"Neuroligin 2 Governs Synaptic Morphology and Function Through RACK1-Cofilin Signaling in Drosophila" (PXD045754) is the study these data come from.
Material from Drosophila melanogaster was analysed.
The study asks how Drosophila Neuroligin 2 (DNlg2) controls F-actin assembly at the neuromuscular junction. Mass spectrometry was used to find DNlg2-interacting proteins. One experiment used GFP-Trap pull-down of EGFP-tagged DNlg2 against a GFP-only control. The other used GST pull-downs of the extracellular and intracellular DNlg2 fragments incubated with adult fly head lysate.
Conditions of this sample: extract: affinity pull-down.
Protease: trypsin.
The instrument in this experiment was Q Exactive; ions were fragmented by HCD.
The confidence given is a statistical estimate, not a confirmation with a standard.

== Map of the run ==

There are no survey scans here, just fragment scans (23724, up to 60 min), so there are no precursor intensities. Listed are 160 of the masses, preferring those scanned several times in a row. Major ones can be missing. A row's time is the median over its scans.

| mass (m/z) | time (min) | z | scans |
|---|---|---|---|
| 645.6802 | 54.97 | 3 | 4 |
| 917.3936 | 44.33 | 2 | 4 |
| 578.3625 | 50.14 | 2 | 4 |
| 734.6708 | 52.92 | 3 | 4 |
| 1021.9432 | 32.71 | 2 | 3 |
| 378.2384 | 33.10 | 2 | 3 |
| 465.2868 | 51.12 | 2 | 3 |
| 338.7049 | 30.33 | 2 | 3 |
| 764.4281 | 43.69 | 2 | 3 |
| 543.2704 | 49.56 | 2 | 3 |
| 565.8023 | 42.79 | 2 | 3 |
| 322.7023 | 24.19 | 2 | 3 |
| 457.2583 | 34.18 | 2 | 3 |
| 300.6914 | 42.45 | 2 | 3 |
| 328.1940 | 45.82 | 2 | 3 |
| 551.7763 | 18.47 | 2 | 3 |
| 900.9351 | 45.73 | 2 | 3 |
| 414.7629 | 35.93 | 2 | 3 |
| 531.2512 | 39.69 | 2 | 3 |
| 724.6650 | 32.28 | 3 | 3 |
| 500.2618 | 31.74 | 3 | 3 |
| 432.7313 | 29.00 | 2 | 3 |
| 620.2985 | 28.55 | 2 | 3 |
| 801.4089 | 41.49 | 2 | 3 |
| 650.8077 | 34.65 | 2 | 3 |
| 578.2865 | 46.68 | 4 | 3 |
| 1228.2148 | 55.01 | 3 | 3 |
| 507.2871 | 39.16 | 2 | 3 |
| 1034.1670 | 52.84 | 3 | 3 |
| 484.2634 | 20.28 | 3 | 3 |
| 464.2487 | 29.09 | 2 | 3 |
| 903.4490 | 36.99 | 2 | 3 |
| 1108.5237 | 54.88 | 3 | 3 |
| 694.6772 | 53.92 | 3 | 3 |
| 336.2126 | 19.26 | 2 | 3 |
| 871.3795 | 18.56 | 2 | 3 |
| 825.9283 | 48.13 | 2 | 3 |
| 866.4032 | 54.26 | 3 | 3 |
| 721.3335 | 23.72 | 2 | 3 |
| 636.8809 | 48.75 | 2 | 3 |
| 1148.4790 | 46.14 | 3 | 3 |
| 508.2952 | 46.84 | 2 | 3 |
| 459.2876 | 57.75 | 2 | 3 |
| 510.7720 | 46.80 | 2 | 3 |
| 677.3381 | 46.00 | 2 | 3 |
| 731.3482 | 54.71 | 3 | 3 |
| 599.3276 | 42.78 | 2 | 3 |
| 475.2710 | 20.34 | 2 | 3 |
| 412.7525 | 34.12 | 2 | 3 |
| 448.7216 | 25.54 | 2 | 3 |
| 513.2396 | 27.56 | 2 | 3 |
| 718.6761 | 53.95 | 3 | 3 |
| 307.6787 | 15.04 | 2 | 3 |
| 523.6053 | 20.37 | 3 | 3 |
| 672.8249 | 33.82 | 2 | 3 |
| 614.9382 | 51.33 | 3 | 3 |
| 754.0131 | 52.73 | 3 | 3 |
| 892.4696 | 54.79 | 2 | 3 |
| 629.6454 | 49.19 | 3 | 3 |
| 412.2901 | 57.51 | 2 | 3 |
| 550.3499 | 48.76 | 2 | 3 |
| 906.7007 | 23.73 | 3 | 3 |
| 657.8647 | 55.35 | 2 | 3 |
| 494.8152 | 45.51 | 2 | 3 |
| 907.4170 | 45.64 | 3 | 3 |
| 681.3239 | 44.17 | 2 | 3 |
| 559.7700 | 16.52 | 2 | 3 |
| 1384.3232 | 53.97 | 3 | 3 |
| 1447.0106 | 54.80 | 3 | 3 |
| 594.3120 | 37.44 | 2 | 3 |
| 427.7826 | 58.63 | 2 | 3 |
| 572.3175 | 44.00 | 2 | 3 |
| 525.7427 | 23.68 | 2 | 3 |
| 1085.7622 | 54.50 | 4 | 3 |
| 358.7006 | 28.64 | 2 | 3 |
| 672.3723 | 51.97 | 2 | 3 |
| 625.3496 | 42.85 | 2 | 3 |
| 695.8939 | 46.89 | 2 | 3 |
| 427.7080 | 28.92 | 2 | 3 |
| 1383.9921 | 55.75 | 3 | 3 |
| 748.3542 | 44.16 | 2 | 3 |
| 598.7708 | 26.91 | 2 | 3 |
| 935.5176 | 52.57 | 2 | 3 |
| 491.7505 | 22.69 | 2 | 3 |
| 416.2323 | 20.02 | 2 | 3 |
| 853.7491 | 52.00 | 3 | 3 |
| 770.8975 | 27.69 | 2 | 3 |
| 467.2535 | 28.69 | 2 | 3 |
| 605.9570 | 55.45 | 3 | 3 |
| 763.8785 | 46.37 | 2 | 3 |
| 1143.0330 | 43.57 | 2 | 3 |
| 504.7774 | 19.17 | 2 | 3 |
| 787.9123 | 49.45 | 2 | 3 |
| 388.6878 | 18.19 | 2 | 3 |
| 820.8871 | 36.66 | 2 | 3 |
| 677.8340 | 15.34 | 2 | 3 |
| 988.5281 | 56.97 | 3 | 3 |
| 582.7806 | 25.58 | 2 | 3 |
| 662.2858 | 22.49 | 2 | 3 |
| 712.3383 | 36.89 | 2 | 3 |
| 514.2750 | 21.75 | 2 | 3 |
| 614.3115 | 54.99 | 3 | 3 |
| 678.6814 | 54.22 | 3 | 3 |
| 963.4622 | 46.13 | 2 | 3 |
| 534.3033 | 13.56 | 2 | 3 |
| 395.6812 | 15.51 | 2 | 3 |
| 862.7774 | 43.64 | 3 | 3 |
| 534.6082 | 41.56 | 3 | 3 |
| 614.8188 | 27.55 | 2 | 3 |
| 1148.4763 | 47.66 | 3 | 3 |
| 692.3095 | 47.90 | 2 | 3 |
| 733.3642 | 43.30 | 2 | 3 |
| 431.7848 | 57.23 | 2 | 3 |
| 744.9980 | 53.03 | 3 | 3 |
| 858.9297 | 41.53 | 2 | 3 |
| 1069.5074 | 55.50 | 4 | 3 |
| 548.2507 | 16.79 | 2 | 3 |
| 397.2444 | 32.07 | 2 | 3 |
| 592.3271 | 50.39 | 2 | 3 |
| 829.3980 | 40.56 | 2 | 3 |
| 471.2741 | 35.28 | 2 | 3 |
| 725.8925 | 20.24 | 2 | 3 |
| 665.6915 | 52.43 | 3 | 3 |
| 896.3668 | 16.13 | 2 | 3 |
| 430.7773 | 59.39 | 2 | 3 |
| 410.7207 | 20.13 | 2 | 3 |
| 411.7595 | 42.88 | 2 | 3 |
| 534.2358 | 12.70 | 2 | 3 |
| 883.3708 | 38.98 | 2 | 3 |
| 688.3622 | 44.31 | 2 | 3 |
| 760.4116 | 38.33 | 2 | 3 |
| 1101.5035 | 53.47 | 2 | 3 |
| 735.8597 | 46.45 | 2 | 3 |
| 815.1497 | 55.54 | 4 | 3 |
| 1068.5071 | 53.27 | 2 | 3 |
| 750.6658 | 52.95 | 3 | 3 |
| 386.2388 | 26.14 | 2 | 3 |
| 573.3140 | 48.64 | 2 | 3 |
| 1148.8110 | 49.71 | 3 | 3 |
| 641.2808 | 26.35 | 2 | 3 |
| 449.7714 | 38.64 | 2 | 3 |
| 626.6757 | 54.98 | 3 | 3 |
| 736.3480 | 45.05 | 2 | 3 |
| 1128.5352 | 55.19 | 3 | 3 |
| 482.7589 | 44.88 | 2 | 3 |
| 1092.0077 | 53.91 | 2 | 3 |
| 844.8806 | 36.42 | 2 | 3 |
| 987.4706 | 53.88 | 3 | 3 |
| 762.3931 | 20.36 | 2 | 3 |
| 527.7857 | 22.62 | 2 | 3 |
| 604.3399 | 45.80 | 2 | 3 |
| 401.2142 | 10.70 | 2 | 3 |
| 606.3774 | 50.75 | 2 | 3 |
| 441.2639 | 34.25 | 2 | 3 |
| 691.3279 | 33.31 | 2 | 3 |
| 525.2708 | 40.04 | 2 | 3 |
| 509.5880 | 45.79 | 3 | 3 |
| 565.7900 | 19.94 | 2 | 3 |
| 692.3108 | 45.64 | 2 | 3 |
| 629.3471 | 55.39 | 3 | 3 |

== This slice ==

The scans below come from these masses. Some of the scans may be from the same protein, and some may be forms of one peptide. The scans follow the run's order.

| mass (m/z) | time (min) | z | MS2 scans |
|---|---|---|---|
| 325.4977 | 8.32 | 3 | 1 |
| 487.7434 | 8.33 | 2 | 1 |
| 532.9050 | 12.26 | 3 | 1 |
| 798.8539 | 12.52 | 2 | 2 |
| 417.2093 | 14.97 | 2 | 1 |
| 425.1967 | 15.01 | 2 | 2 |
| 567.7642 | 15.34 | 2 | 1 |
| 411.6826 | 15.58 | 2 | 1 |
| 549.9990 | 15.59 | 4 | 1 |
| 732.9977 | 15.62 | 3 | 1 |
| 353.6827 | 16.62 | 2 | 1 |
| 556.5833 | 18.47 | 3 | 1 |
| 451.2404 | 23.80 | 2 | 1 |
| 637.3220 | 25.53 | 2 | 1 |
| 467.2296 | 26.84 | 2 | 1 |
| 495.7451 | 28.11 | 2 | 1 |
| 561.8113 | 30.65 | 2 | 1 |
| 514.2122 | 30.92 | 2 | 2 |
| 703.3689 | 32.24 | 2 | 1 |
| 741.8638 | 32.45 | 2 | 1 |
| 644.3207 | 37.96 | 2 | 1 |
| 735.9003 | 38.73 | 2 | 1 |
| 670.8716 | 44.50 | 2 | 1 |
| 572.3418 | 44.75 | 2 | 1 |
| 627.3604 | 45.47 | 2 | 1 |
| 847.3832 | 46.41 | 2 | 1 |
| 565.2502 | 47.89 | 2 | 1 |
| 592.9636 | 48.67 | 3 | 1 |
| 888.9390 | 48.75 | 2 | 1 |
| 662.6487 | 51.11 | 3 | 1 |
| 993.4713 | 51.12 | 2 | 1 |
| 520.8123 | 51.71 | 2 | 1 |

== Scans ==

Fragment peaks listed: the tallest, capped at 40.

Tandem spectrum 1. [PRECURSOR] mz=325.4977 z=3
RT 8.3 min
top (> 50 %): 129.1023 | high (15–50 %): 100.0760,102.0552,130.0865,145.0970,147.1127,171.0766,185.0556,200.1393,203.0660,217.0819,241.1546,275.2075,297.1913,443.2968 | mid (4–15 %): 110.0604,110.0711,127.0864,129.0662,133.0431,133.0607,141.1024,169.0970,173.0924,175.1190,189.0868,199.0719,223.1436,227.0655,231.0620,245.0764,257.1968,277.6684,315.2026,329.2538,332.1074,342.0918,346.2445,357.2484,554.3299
Peptide matches: {"ATDDEPAKK": "almost certain"}
From: Large ribosomal subunit protein uL22 (RpL17, Q9W3W8)
Matched peaks: 147.11: y1, 275.21: y2, 346.24: y3, 443.30: y4, 173.09: b2, 129.10: y1-H2O, 130.09: y1-NH3, 257.20: y2-H2O, 554.33: y5-H2O, 277.67: y5-H2O++, 145.10: a2, 297.19: int. PAK, 332.11: int. TDD, 102.06: E immonium

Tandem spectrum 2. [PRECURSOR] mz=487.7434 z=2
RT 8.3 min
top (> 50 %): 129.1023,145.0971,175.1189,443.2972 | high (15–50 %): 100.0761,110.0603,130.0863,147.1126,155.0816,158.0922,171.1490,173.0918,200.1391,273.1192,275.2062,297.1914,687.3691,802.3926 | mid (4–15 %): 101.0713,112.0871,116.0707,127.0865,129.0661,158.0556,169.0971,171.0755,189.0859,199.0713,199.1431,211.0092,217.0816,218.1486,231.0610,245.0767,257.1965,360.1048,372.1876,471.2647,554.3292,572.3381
The same neutral mass as scan 1, in a different charge state and at about the same time. Recurring here: that scan's b2, y1, y2 and y4.
Peptide matches: {"ATDDEPAKK": "almost certain"}
From: Large ribosomal subunit protein uL22 (RpL17, Q9W3W8)
Matched peaks: 147.11: y1, 275.21: y2, 443.30: y4, 572.34: y5, 687.37: y6, 802.39: y7, 173.09: b2, 129.10: y1-H2O, 130.09: y1-NH3, 257.20: y2-H2O, 554.33: y5-H2O, 155.08: b2-H2O, 145.10: a2, 297.19: int. PAK, 360.10: int. DDE

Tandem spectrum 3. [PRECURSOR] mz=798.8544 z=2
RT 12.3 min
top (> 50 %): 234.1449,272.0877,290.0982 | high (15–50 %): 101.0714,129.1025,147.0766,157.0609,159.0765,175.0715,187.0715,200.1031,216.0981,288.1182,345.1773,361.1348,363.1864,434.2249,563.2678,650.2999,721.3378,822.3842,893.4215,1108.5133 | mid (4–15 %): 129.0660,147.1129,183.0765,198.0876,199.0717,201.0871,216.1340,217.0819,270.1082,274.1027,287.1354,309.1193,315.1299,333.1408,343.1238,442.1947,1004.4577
Peptide matches: {"SSDAQSQATASEAESK": "almost certain"}
From: Opsin Rh1 (ninaE, P06002)
Matched peaks: 147.11: y1, 234.14: y2, 363.19: y3, 434.22: y4, 563.27: y5, 650.30: y6, 721.34: y7, 822.38: y8, 893.42: y9, 1108.51: y11, 175.07: b2, 290.10: b3, 361.13: b4, 129.10: y1-H2O, 216.13: y2-H2O, 345.18: y3-H2O, 1004.46: y10-NH3, 157.06: b2-H2O, 272.09: b3-H2O, 343.12: b4-H2O, 147.08: a2, 333.14: a4, 159.08: int. AS, 183.08: int. EA-H2O, 187.07: int. DA, 198.09: int. QS-H2O, 199.07: int. SE-H2O, 200.10: int. AQ, 201.09: int. EA, 216.10: int. QS, 217.08: int. SE, 270.11: int. ASE-H2O, 274.10: int. SDA, 287.14: int. AQS, 288.12: int. ASE, 315.13: int. DAQ, 101.07: Q immonium

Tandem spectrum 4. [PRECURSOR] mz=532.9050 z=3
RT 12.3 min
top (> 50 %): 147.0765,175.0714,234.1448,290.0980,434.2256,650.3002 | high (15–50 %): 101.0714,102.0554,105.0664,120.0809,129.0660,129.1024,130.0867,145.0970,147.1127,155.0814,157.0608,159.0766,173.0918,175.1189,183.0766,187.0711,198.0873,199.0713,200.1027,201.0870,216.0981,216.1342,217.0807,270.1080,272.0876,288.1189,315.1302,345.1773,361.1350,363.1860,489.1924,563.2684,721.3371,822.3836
The same neutral mass as scan 3, at another charge and at about the same time. The peaks in common include that scan's y1, y2, y3, y4, y5, y6, y7 and y8.
Peptide matches: {"SSDAQSQATASEAESK": "almost certain"}
From: Opsin Rh1 (ninaE, P06002)
Matched peaks: 147.11: y1, 234.14: y2, 363.19: y3, 434.23: y4, 563.27: y5, 650.30: y6, 721.34: y7, 822.38: y8, 175.07: b2, 290.10: b3, 361.14: b4, 489.19: b5, 129.10: y1-H2O, 130.09: y1-NH3, 216.13: y2-H2O, 345.18: y3-H2O, 173.09: y3-H2O++, 157.06: b2-H2O, 272.09: b3-H2O, 147.08: a2, 159.08: int. AS, 183.08: int. EA-H2O, 187.07: int. DA, 198.09: int. QS-H2O, 199.07: int. SE-H2O, 200.10: int. AQ, 201.09: int. EA, 216.10: int. QS, 217.08: int. SE, 270.11: int. ASE-H2O, 288.12: int. ASE, 315.13: int. DAQ, 101.07: Q immonium, 102.06: E immonium

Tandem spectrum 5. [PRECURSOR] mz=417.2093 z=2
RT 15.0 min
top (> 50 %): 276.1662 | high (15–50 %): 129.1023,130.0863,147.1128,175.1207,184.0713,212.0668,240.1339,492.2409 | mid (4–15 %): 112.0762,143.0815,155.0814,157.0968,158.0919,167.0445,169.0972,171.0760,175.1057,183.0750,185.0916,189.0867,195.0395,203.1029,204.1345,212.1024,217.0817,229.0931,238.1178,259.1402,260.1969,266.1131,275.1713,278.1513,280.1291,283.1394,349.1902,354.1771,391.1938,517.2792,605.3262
Peptide matches: {"NNITDTR": "almost certain"}
From: cAMP-dependent protein kinase type II regulatory subunit (Pka-R2, P81900)
Matched peaks: 175.12: y1, 276.17: y2, 391.19: y3, 492.24: y4, 605.33: y5, 229.09: b2, 158.09: y1-NH3, 259.14: y2-NH3, 212.07: b2-NH3, 189.09: int. TD-CO, 217.08: int. TD

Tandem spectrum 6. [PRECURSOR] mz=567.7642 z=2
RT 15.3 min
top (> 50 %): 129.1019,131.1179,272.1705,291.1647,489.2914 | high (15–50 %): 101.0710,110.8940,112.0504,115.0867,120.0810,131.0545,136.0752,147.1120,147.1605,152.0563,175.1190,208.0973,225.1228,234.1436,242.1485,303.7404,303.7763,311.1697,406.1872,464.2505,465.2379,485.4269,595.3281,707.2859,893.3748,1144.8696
Peptide matches: {"LQSVGDEDGSK": "highly likely"}
From: Signal recognition particle receptor subunit beta (Q6IDG2)
Matched peaks: 147.11: y1, 234.14: y2, 291.16: y3, 406.19: y4, 707.29: y7, 893.37: y9, 242.15: b2, 129.10: y1-H2O, 225.12: b2-NH3, 311.17: b3-H2O, 101.07: Q immonium

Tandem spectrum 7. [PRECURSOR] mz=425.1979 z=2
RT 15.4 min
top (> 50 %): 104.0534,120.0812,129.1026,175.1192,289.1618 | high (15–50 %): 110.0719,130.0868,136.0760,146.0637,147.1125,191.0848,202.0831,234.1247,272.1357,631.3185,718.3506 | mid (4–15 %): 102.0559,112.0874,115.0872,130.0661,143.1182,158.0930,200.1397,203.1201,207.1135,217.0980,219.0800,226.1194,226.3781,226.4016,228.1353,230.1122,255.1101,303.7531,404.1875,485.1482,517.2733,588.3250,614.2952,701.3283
Peptide matches: {"MSNLDNR": "almost certain"}
From: ATP-binding cassette sub-family D member 3 (Abcd3, Q9VWC8)
Matched peaks: 175.12: y1, 289.16: y2, 404.19: y3, 517.27: y4, 631.32: y5, 718.35: y6, 219.08: b2, 158.09: y1-NH3, 272.14: y2-NH3, 614.30: y5-NH3, 701.33: y6-NH3, 191.08: a2, 200.14: int. NL-CO, 202.08: int. SN, 228.14: int. NL, 104.05: M immonium, 112.09: R-NH3 immonium

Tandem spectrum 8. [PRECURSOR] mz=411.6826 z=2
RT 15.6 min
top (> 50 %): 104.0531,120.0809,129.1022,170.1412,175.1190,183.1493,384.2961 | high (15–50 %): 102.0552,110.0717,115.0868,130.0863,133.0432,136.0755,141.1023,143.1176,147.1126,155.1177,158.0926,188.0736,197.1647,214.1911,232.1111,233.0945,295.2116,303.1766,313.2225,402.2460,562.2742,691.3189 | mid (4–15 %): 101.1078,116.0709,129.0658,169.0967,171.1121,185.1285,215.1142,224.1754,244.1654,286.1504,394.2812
Peptide matches: {"MEC(cam)VAGR": "almost certain"}
From: LP08340p (A9UNH0)
Matched peaks: 175.12: y1, 303.18: y3, 402.25: y4, 562.27: y5, 691.32: y6, 158.09: y1-NH3, 215.11: y2-NH3, 286.15: y3-NH3, 233.09: a2, 102.06: E immonium, 104.05: M immonium, 133.04: C(cam) immonium

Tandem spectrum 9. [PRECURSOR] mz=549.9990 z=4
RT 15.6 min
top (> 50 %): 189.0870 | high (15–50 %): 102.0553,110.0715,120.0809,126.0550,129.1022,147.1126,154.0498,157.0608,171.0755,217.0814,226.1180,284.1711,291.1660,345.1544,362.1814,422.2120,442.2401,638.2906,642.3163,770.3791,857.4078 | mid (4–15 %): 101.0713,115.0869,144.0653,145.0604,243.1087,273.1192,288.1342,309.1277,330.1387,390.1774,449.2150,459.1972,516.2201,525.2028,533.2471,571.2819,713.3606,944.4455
Peptide matches: {"SESEGNHLPQSSSSGAAETGHK": "highly likely"}
From: Calcium-transporting ATPase (PMCA, Q9V4C7)
Matched peaks: 147.11: y1, 284.17: y2, 442.24: y4, 571.28: y5, 642.32: y6, 713.36: y7, 770.38: y8, 857.41: y9, 944.45: y10, 217.08: b2, 129.10: y1-H2O, 189.09: a2, 145.06: int. SG, 226.12: int. PQ, 309.13: int. GNH, 422.21: int. GNHL, 101.07: Q immonium, 102.06: E immonium, 110.07: H immonium

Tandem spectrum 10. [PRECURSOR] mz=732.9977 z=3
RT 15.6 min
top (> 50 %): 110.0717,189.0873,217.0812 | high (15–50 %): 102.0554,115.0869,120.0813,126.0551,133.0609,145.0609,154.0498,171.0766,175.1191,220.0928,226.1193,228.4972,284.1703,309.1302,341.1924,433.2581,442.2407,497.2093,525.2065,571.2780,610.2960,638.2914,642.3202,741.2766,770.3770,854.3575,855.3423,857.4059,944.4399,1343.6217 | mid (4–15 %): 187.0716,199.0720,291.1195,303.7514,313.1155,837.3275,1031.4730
Same neutral mass as scan 9, in a different charge state and at about the same time. Shared peaks include that scan's b2, y2, y4, y5, y6, y8, y9 and y10.
Peptide matches: {"SESEGNHLPQSSSSGAAETGHK": "almost certain"}
From: Calcium-transporting ATPase (PMCA, Q9V4C7)
Matched peaks: 284.17: y2, 341.19: y3, 442.24: y4, 571.28: y5, 642.32: y6, 770.38: y8, 857.41: y9, 944.44: y10, 1031.47: y11, 1343.62: y14, 217.08: b2, 741.28: b7, 854.36: b8, 199.07: b2-H2O, 837.33: b8-NH3, 189.09: a2, 145.06: int. SG, 187.07: int. EG, 226.12: int. PQ, 309.13: int. GNH, 102.06: E immonium, 110.07: H immonium

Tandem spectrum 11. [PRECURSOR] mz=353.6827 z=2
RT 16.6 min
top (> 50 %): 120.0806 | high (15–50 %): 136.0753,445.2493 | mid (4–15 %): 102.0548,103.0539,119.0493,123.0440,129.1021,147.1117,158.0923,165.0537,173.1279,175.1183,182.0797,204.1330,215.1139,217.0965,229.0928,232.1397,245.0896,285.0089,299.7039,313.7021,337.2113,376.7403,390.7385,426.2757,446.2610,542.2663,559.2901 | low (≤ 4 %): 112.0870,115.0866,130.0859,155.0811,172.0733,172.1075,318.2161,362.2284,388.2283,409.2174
Peptide matches: {"FNGGVGR": "highly likely"}
From: Large ribosomal subunit protein uL22 (RpL17, Q9W3W8)
Matched peaks: 175.12: y1, 232.14: y2, 388.23: y4, 445.25: y5, 559.29: y6, 158.09: y1-NH3, 215.11: y2-NH3, 542.27: y6-NH3, 245.09: b2-NH3, 229.09: int. NGG, 112.09: R-NH3 immonium, 120.08: F immonium

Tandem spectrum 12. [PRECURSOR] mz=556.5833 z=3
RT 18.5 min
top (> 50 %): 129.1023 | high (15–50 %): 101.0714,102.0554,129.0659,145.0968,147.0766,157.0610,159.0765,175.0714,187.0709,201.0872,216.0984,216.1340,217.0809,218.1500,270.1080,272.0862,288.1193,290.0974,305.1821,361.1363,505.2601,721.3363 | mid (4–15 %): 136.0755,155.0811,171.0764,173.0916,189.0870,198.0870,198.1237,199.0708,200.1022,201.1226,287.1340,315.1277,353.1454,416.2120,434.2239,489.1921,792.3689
Relative to scan 3, the neutral mass is about 71.03 Da heavier. Shared peaks include scan 3's b2, b3 and b4. Shifted by that mass: scan 3's y1 to 218.15 (y2 here), y2 to 305.18 (y3 here), y3 to 434.22 (y4 here), y4 to 505.26 (y5 here), y6 to 721.34 (y7 here).
Peptide matches: {"SSDAQSQATASEAESKA": "almost certain"}
From: Opsin Rh1 (ninaE, P06002)
Matched peaks: 218.15: y2, 305.18: y3, 434.22: y4, 505.26: y5, 721.34: y7, 792.37: y8, 175.07: b2, 290.10: b3, 361.14: b4, 489.19: b5, 201.12: y2-NH3, 416.21: y4-H2O, 157.06: b2-H2O, 272.09: b3-H2O, 147.08: a2, 270.11: int. ASE-H2O, 287.13: int. AQS, 288.12: int. ASE, 315.13: int. DAQ, 101.07: Q immonium, 102.06: E immonium

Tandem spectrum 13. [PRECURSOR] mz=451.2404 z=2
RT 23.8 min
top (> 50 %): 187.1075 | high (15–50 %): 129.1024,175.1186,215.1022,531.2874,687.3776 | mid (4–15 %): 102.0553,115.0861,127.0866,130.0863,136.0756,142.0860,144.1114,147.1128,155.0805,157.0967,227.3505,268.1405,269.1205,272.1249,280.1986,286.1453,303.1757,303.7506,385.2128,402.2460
Peptide matches: {"DVGVEVQR": "almost certain"}
From: aldehyde dehydrogenase (NAD(+)) (Aldh7A1, Q8SXQ1)
Matched peaks: 175.12: y1, 303.18: y2, 402.25: y3, 531.29: y4, 687.38: y6, 215.10: b2, 272.12: b3, 187.11: a2, 129.10: int. VG-CO, 157.10: int. VG, 102.06: E immonium

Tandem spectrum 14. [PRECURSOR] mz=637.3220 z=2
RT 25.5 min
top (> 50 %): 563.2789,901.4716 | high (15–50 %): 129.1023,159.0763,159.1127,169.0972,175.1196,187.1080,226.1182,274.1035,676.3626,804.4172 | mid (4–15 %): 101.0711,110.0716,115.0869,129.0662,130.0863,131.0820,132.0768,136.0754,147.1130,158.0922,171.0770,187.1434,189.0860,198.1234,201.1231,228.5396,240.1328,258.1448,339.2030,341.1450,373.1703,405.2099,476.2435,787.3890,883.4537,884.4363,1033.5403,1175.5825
Peptide matches: {"VSADPQISATER": "almost certain"}
From: LP08340p (A9UNH0)
Matched peaks: 175.12: y1, 405.21: y3, 476.24: y4, 563.28: y5, 676.36: y6, 804.42: y7, 901.47: y8, 187.11: b2, 258.14: b3, 373.17: b4, 158.09: y1-NH3, 787.39: y7-NH3, 883.45: y8-H2O, 884.44: y8-NH3, 169.10: b2-H2O, 240.13: b3-H2O, 159.11: a2, 131.08: int. SA-CO, 159.08: int. SA, 198.12: int. PQ-CO, 201.12: int. IS, 226.12: int. PQ, 274.10: int. SAD, 339.20: int. PQI, 341.15: int. DPQ, 101.07: Q immonium

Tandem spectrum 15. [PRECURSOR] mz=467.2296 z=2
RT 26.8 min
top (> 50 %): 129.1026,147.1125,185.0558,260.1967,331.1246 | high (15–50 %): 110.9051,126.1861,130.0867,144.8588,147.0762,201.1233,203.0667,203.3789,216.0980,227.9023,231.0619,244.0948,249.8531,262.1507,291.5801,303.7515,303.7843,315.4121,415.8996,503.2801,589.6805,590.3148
Peptide matches: {"DDLSGADIK": "highly likely"}
From: 26S proteasome regulatory subunit 4 (Rpt2, P48601)
Matched peaks: 147.11: y1, 260.20: y2, 503.28: y5, 590.31: y6, 231.06: b2, 129.10: y1-H2O, 130.09: y1-NH3, 203.07: a2, 216.10: int. SGA, 244.09: int. GAD, 331.12: int. SGAD

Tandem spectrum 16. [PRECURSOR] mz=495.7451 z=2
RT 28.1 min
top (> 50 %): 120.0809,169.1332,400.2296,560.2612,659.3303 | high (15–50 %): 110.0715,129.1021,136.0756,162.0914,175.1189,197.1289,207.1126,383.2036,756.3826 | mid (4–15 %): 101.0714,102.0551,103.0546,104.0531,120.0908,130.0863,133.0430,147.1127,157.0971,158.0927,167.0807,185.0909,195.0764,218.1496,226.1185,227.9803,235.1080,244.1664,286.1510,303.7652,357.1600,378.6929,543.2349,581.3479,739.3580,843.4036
Peptide matches: {"FSPVC(cam)PQR": "almost certain"}
From: Neuroligin 3, isoform B (Nlg3, Q9VIC6)
Matched peaks: 175.12: y1, 400.23: y3, 560.26: y4, 659.33: y5, 756.38: y6, 378.69: y6++, 235.11: b2, 158.09: y1-NH3, 286.15: y2-NH3, 383.20: y3-NH3, 543.23: y4-NH3, 739.36: y6-NH3, 207.11: a2, 157.10: int. SP-CO, 167.08: int. SP-H2O, 169.13: int. PV-CO, 185.09: int. SP, 197.13: int. PV, 226.12: int. PQ, 357.16: int. PVC(cam), 101.07: Q immonium, 120.08: F immonium, 133.04: C(cam) immonium

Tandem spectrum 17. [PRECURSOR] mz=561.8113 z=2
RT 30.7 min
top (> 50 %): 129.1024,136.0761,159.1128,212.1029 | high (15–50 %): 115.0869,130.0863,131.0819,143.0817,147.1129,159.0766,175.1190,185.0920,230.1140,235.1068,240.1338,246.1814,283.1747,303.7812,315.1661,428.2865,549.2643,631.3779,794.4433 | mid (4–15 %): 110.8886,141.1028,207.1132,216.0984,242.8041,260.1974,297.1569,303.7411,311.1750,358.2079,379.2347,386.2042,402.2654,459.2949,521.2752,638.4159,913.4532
Peptide matches: {"AASVYATGGVVK": "almost certain"}
From: cAMP-dependent protein kinase type II regulatory subunit (Pka-R2, P81900)
Matched peaks: 147.11: y1, 246.18: y2, 459.29: y5, 631.38: y7, 794.44: y8, 143.08: b2, 230.11: b3, 129.10: y1-H2O, 130.09: y1-NH3, 212.10: b3-H2O, 311.18: b4-H2O, 115.09: a2, 131.08: int. AS-CO, 159.08: int. AS, 207.11: int. YA-CO, 216.10: int. TGG, 235.11: int. YA, 315.17: int. TGGV, 136.08: Y immonium

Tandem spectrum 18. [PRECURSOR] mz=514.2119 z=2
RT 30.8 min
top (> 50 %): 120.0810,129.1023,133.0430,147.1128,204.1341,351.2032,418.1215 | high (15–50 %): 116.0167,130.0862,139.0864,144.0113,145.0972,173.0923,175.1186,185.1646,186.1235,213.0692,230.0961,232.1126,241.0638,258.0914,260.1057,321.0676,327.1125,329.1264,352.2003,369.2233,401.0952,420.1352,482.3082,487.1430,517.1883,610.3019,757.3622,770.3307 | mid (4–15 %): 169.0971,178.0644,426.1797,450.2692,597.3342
Peptide matches: {"C(cam)PC(cam)C(cam)VFGK": "almost certain"}
From: Opsin Rh1 (ninaE, P06002)
Matched peaks: 147.11: y1, 204.13: y2, 351.20: y3, 450.27: y4, 610.30: y5, 770.33: y6, 258.09: b2, 418.12: b3, 129.10: y1-H2O, 130.09: y1-NH3, 186.12: y2-H2O, 133.04: a1, 230.10: a2, 232.11: int. C(cam)V-CO, 260.11: int. C(cam)V, 321.07: int. C(cam)C(cam), 420.14: int. C(cam)C(cam)V, 517.19: int. PC(cam)C(cam)V, 120.08: F immonium
Looks chimeric with: TAVC(cam)DIPPR, 2+, precursor 514.76. Ions: 173.09: b2, 175.12: y1, 369.22: y3, 482.31: y4, 597.33: y5, 757.36: y6

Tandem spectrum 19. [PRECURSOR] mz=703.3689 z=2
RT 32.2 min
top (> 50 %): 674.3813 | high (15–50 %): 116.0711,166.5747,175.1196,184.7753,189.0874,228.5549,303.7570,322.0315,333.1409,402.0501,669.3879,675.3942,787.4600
Peptide matches: {"STGSASQLPITTSR": "highly likely"}
From: LD47671p (Dmel\CG9536, Q9VMD2)
Matched peaks: 175.12: y1, 674.38: y6, 787.46: y7, 189.09: b2, 333.14: b4

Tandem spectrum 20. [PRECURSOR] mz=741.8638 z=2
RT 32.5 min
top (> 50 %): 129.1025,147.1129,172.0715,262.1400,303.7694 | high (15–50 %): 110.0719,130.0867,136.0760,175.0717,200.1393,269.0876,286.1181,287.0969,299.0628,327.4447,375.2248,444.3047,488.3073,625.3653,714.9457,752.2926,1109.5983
Peptide matches: {"DSNGDIQQHLIDK": "almost certain"}
From: Calcium-transporting ATPase (PMCA, Q9V4C7)
Matched peaks: 147.11: y1, 262.14: y2, 375.22: y3, 488.31: y4, 625.37: y5, 1109.60: y9, 129.10: y1-H2O, 130.09: y1-NH3, 175.07: a2, 172.07: int. NG, 287.10: int. NGD, 110.07: H immonium

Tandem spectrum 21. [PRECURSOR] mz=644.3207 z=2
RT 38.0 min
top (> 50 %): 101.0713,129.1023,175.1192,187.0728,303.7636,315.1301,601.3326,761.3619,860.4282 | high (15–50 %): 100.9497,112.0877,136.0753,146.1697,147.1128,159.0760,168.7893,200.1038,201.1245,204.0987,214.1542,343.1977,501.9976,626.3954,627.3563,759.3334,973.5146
Peptide matches: {"DAQLVC(cam)PSLER": "almost certain"}
From: LP08340p (A9UNH0)
Matched peaks: 175.12: y1, 601.33: y5, 761.36: y6, 860.43: y7, 973.51: y8, 187.07: b2, 315.13: b3, 159.08: a2, 200.10: int. AQ, 201.12: int. SL, 101.07: Q immonium, 112.09: R-NH3 immonium

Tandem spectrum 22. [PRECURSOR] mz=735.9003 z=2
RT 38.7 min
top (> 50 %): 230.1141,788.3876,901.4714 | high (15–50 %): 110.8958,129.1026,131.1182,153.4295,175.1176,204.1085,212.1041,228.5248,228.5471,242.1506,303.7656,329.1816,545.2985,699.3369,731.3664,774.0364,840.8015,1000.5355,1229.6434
Peptide matches: {"LQTQVIGGELQER": "almost certain"}
From: Calcium-transporting ATPase (PMCA, Q9V4C7)
Matched peaks: 175.12: y1, 545.30: y4, 731.37: y6, 788.39: y7, 901.47: y8, 1000.54: y9, 1229.64: y11, 242.15: b2, 212.10: int. QT-H2O, 230.11: int. QT, 329.18: int. TQV

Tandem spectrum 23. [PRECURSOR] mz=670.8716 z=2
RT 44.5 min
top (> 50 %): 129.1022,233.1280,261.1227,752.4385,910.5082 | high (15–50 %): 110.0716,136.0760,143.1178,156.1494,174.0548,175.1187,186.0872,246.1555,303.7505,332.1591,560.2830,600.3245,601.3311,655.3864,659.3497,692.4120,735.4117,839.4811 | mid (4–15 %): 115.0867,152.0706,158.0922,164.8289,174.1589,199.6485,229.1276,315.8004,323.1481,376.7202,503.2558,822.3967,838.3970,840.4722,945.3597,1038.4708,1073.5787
Peptide matches: {"GIPYASPPVGNLR": "highly likely"}
From: Neuroligin 3, isoform B (Nlg3, Q9VIC6)
Matched peaks: 175.12: y1, 655.39: y6, 752.44: y7, 376.72: y7++, 910.51: y9, 1073.58: y10, 158.09: y1-NH3, 735.41: y7-NH3, 143.12: a2, 332.16: int. PYA, 136.08: Y immonium

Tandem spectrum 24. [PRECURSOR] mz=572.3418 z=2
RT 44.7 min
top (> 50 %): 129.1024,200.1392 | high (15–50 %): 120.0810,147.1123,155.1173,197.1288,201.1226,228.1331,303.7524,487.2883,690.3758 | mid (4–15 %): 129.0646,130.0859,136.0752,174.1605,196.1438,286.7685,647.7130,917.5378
Peptide matches: unidentified

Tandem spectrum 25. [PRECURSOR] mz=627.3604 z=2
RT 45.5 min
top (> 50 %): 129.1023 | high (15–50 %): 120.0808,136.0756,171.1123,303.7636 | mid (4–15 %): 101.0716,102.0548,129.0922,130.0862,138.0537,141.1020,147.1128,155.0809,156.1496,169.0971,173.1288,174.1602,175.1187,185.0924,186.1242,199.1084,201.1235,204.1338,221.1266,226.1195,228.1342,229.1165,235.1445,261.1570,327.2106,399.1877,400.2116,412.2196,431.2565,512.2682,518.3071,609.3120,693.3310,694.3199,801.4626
Peptide matches: {"TPPATEIINIGK": "highly likely"}
From: 26S proteasome non-ATPase regulatory subunit 5 (CG12096, Q9VYG1)
Matched peaks: 147.11: y1, 204.13: y2, 431.26: y4, 199.11: b2, 129.10: y1-H2O, 130.09: y1-NH3, 186.12: y2-H2O, 171.11: a2, 102.05: E immonium

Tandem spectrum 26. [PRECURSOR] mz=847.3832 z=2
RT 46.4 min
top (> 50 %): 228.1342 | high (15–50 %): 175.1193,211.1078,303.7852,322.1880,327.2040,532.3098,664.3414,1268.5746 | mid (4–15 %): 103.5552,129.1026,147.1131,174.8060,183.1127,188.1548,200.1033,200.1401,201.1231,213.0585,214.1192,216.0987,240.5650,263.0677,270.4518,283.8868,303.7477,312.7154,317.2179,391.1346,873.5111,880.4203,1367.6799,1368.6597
Peptide matches: {"M(ox)DQDDAEVEISQLGK": "highly likely"}
From: cAMP-dependent protein kinase type II regulatory subunit (Pka-R2, P81900)
Matched peaks: 147.11: y1, 317.22: y3, 532.31: y5, 873.51: y8, 263.07: b2, 391.13: b3, 129.10: y1-H2O

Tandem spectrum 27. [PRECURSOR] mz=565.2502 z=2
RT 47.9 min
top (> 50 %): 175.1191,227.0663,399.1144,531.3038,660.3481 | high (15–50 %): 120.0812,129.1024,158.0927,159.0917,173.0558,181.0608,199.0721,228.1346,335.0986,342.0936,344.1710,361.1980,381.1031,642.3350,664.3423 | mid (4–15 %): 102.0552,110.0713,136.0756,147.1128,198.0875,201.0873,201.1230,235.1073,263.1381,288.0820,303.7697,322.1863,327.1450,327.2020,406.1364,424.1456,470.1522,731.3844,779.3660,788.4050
Peptide matches: {"(pyro)-QDDGAEGLWR": "almost certain"}
From: Cytochrome b5-related protein (Cyt-b5-r, P19967)
Matched peaks: 175.12: y1, 361.20: y2, 531.30: y4, 660.35: y5, 731.38: y6, 788.41: y7, 227.07: b2, 342.09: b3, 399.11: b4, 470.15: b5, 158.09: y1-NH3, 344.17: y2-NH3, 642.34: y5-H2O, 381.10: b4-H2O, 199.07: a2, 173.06: int. DG, 201.09: int. AE, 288.08: int. DDG, 102.06: E immonium, 159.09: W immonium

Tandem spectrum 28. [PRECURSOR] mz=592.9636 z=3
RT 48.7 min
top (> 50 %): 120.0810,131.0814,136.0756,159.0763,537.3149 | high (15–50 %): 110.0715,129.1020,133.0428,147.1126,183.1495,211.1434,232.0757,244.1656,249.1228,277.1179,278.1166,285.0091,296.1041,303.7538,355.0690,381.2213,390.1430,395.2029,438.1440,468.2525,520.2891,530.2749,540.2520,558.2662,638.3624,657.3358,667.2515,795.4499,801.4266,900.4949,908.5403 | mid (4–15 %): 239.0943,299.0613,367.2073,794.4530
Peptide matches: {"SAAC(cam)YNPIVYGISHPK": "almost certain"}
From: Opsin Rh1 (ninaE, P06002)
Matched peaks: 147.11: y1, 244.17: y2, 381.22: y3, 468.25: y4, 638.36: y6, 801.43: y7, 900.49: y8, 159.08: b2, 390.14: b4, 667.25: b6, 129.10: y1-H2O, 131.08: a2, 183.15: int. PI-CO, 211.14: int. PI, 232.08: int. AC(cam), 395.20: int. GISH, 438.14: int. C(cam)YN, 110.07: H immonium, 133.04: C(cam) immonium, 136.08: Y immonium

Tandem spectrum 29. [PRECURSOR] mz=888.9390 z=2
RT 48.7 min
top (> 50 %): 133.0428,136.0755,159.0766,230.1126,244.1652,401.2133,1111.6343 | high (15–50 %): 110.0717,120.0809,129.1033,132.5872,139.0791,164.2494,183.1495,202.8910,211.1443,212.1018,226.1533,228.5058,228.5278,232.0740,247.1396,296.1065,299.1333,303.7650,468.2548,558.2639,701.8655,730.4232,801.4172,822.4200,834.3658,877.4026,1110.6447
The same neutral mass as scan 28, at another charge and at about the same time. Shared peaks include that scan's b2, y2, y4 and y7.
Peptide matches: {"SAAC(cam)YNPIVYGISHPK": "highly likely"}
From: Opsin Rh1 (ninaE, P06002)
Matched peaks: 244.17: y2, 468.25: y4, 801.42: y7, 1110.64: y10, 159.08: b2, 230.11: b3, 129.10: y1-H2O, 226.15: y2-H2O, 212.10: b3-H2O, 110.07: H immonium, 133.04: C(cam) immonium, 136.08: Y immonium

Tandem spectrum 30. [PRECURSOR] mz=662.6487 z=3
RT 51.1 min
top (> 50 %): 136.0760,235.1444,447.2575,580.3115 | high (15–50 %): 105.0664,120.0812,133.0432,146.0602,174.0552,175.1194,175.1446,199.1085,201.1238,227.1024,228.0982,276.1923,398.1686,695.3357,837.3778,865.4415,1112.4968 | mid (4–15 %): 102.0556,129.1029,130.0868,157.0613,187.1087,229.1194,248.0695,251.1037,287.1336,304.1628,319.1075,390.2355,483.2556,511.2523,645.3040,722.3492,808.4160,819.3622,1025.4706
Peptide matches: {"YVPEGNLTSC(cam)GIDYLER": "almost certain"}
From: Opsin Rh1 (ninaE, P06002)
Matched peaks: 175.12: y1, 304.16: y2, 580.31: y4, 695.34: y5, 808.42: y6, 865.44: y7, 1025.47: y8, 1112.50: y9, 287.13: y2-NH3, 235.14: a2, 199.11: int. PE-CO, 201.12: int. ID-CO, 227.10: int. PE, 229.12: int. ID, 248.07: int. SC(cam), 398.17: int. PEGN, 511.25: int. PEGNL, 102.06: E immonium, 133.04: C(cam) immonium, 136.08: Y immonium

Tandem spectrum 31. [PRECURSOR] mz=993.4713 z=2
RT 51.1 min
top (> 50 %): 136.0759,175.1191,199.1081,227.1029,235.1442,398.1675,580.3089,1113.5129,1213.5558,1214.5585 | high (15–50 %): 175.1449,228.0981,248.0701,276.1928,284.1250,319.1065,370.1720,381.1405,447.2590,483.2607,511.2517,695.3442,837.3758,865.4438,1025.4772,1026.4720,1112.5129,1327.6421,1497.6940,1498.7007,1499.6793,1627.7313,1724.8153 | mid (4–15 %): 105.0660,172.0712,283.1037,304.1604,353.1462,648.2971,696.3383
The same neutral mass as scan 30, at another charge and at about the same time. Shared peaks include that scan's y1, y2, y4, y5, y7, y8 and y9.
Peptide matches: {"YVPEGNLTSC(cam)GIDYLER": "almost certain"}
From: Opsin Rh1 (ninaE, P06002)
Matched peaks: 175.12: y1, 304.16: y2, 580.31: y4, 695.34: y5, 865.44: y7, 1025.48: y8, 1112.51: y9, 1213.56: y10, 1497.69: y13, 235.14: a2, 284.13: int. PEG, 398.17: int. PEGN, 511.25: int. PEGNL, 136.08: Y immonium, 1026.47: y8 M+1

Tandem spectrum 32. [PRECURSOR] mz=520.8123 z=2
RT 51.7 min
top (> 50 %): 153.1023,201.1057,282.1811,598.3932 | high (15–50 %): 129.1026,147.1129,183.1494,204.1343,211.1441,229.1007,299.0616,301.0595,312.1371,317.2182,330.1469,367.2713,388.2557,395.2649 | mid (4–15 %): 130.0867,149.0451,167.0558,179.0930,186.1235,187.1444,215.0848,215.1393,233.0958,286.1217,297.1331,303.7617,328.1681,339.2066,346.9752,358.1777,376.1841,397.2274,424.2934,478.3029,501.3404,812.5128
Peptide matches: {"PMTIPLALGK": "almost certain"}
From: Opsin Rh1 (ninaE, P06002)
Matched peaks: 147.11: y1, 204.13: y2, 317.22: y3, 388.26: y4, 501.34: y5, 598.39: y6, 229.10: b2, 330.15: b3, 129.10: y1-H2O, 130.09: y1-NH3, 186.12: y2-H2O, 312.14: b3-H2O, 201.11: a2, 183.15: int. IP-CO, 187.14: int. TI-CO, 211.14: int. IP, 215.08: int. MT-H2O, 215.14: int. TI, 233.10: int. MT, 282.18: int. PLA, 395.26: int. IPLA

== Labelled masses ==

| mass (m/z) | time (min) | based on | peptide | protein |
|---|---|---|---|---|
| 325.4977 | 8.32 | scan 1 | ATDDEPAKK | RpL17 |
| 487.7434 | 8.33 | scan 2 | ATDDEPAKK | RpL17 |
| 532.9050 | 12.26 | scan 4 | SSDAQSQATASEAESK | ninaE |
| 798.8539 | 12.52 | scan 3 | SSDAQSQATASEAESK | ninaE |
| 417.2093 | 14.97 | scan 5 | NNITDTR | Pka-R2 |
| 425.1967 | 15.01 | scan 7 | MSNLDNR | Abcd3 |
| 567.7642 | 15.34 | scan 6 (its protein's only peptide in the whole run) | LQSVGDEDGSK | Signal recognition particle receptor subunit beta (Q6IDG2) (rests on one peptide) |
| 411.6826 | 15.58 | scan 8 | MEC(cam)VAGR | LP08340p (A9UNH0) |
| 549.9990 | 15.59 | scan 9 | SESEGNHLPQSSSSGAAETGHK | PMCA |
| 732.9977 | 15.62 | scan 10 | SESEGNHLPQSSSSGAAETGHK | PMCA |
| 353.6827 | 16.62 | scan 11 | FNGGVGR | RpL17 |
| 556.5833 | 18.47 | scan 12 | SSDAQSQATASEAESKA | ninaE |
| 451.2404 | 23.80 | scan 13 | DVGVEVQR | Aldh7A1 |
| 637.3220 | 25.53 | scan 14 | VSADPQISATER | LP08340p (A9UNH0) |
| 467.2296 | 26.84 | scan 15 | DDLSGADIK | Rpt2 |
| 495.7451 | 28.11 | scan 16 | FSPVC(cam)PQR | Nlg3 |
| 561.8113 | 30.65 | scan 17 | AASVYATGGVVK | Pka-R2 |
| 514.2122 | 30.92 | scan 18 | C(cam)PC(cam)C(cam)VFGK | ninaE |
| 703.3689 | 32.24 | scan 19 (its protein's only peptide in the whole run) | STGSASQLPITTSR | LD47671p (Q9VMD2) (rests on one peptide) |
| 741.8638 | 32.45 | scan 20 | DSNGDIQQHLIDK | PMCA |
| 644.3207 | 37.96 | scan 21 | DAQLVC(cam)PSLER | LP08340p (A9UNH0) |
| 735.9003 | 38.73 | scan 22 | LQTQVIGGELQER | PMCA |
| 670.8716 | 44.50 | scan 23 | GIPYASPPVGNLR | Nlg3 |
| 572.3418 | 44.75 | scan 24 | unknown | - |
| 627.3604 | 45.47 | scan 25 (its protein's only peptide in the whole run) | TPPATEIINIGK | CG12096 (rests on one peptide) |
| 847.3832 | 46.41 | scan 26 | M(ox)DQDDAEVEISQLGK | Pka-R2 |
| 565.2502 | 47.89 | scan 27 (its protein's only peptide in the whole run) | (pyro)-QDDGAEGLWR | Cyt-b5-r (rests on one peptide) |
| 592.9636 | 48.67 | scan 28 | SAAC(cam)YNPIVYGISHPK | ninaE |
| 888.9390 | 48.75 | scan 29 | SAAC(cam)YNPIVYGISHPK | ninaE |
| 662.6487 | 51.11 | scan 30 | YVPEGNLTSC(cam)GIDYLER | ninaE |
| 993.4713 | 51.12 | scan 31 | YVPEGNLTSC(cam)GIDYLER | ninaE |
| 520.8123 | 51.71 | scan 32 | PMTIPLALGK | ninaE |

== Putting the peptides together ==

- Scans 1, 2 and 11: 2 peptides of Large ribosomal subunit protein uL22 (RpL17, Q9W3W8). These scans cover residues 63-69 and 160-168 of its 186 residues.
- Scans 3, 4, 12, 18, 28, 29, 30, 31 and 32: 6 peptides of Opsin Rh1 (ninaE, P06002). These scans cover residues 160-169, 191-207, 320-335, 344-351 and 357-373 of its 373 residues.
- Scans 5, 17 and 26: 3 peptides of cAMP-dependent protein kinase type II regulatory subunit (Pka-R2, P81900). These scans cover residues 291-305, 321-332 and 371-377 of its 377 residues.
- Scans 8, 14 and 21: 3 peptides of LP08340p (A9UNH0). These scans cover residues 61-67, 169-180 and 529-539 of its 642 residues.
- Scans 9, 10, 20 and 22: 3 peptides of Calcium-transporting ATPase (PMCA, Q9V4C7). These scans cover residues 323-344, 738-750 and 1107-1119 of its 1206 residues.
- Scans 16 and 23: 2 peptides of Neuroligin 3, isoform B (Nlg3, Q9VIC6). These scans cover residues 185-197 and 216-223 of its 1159 residues.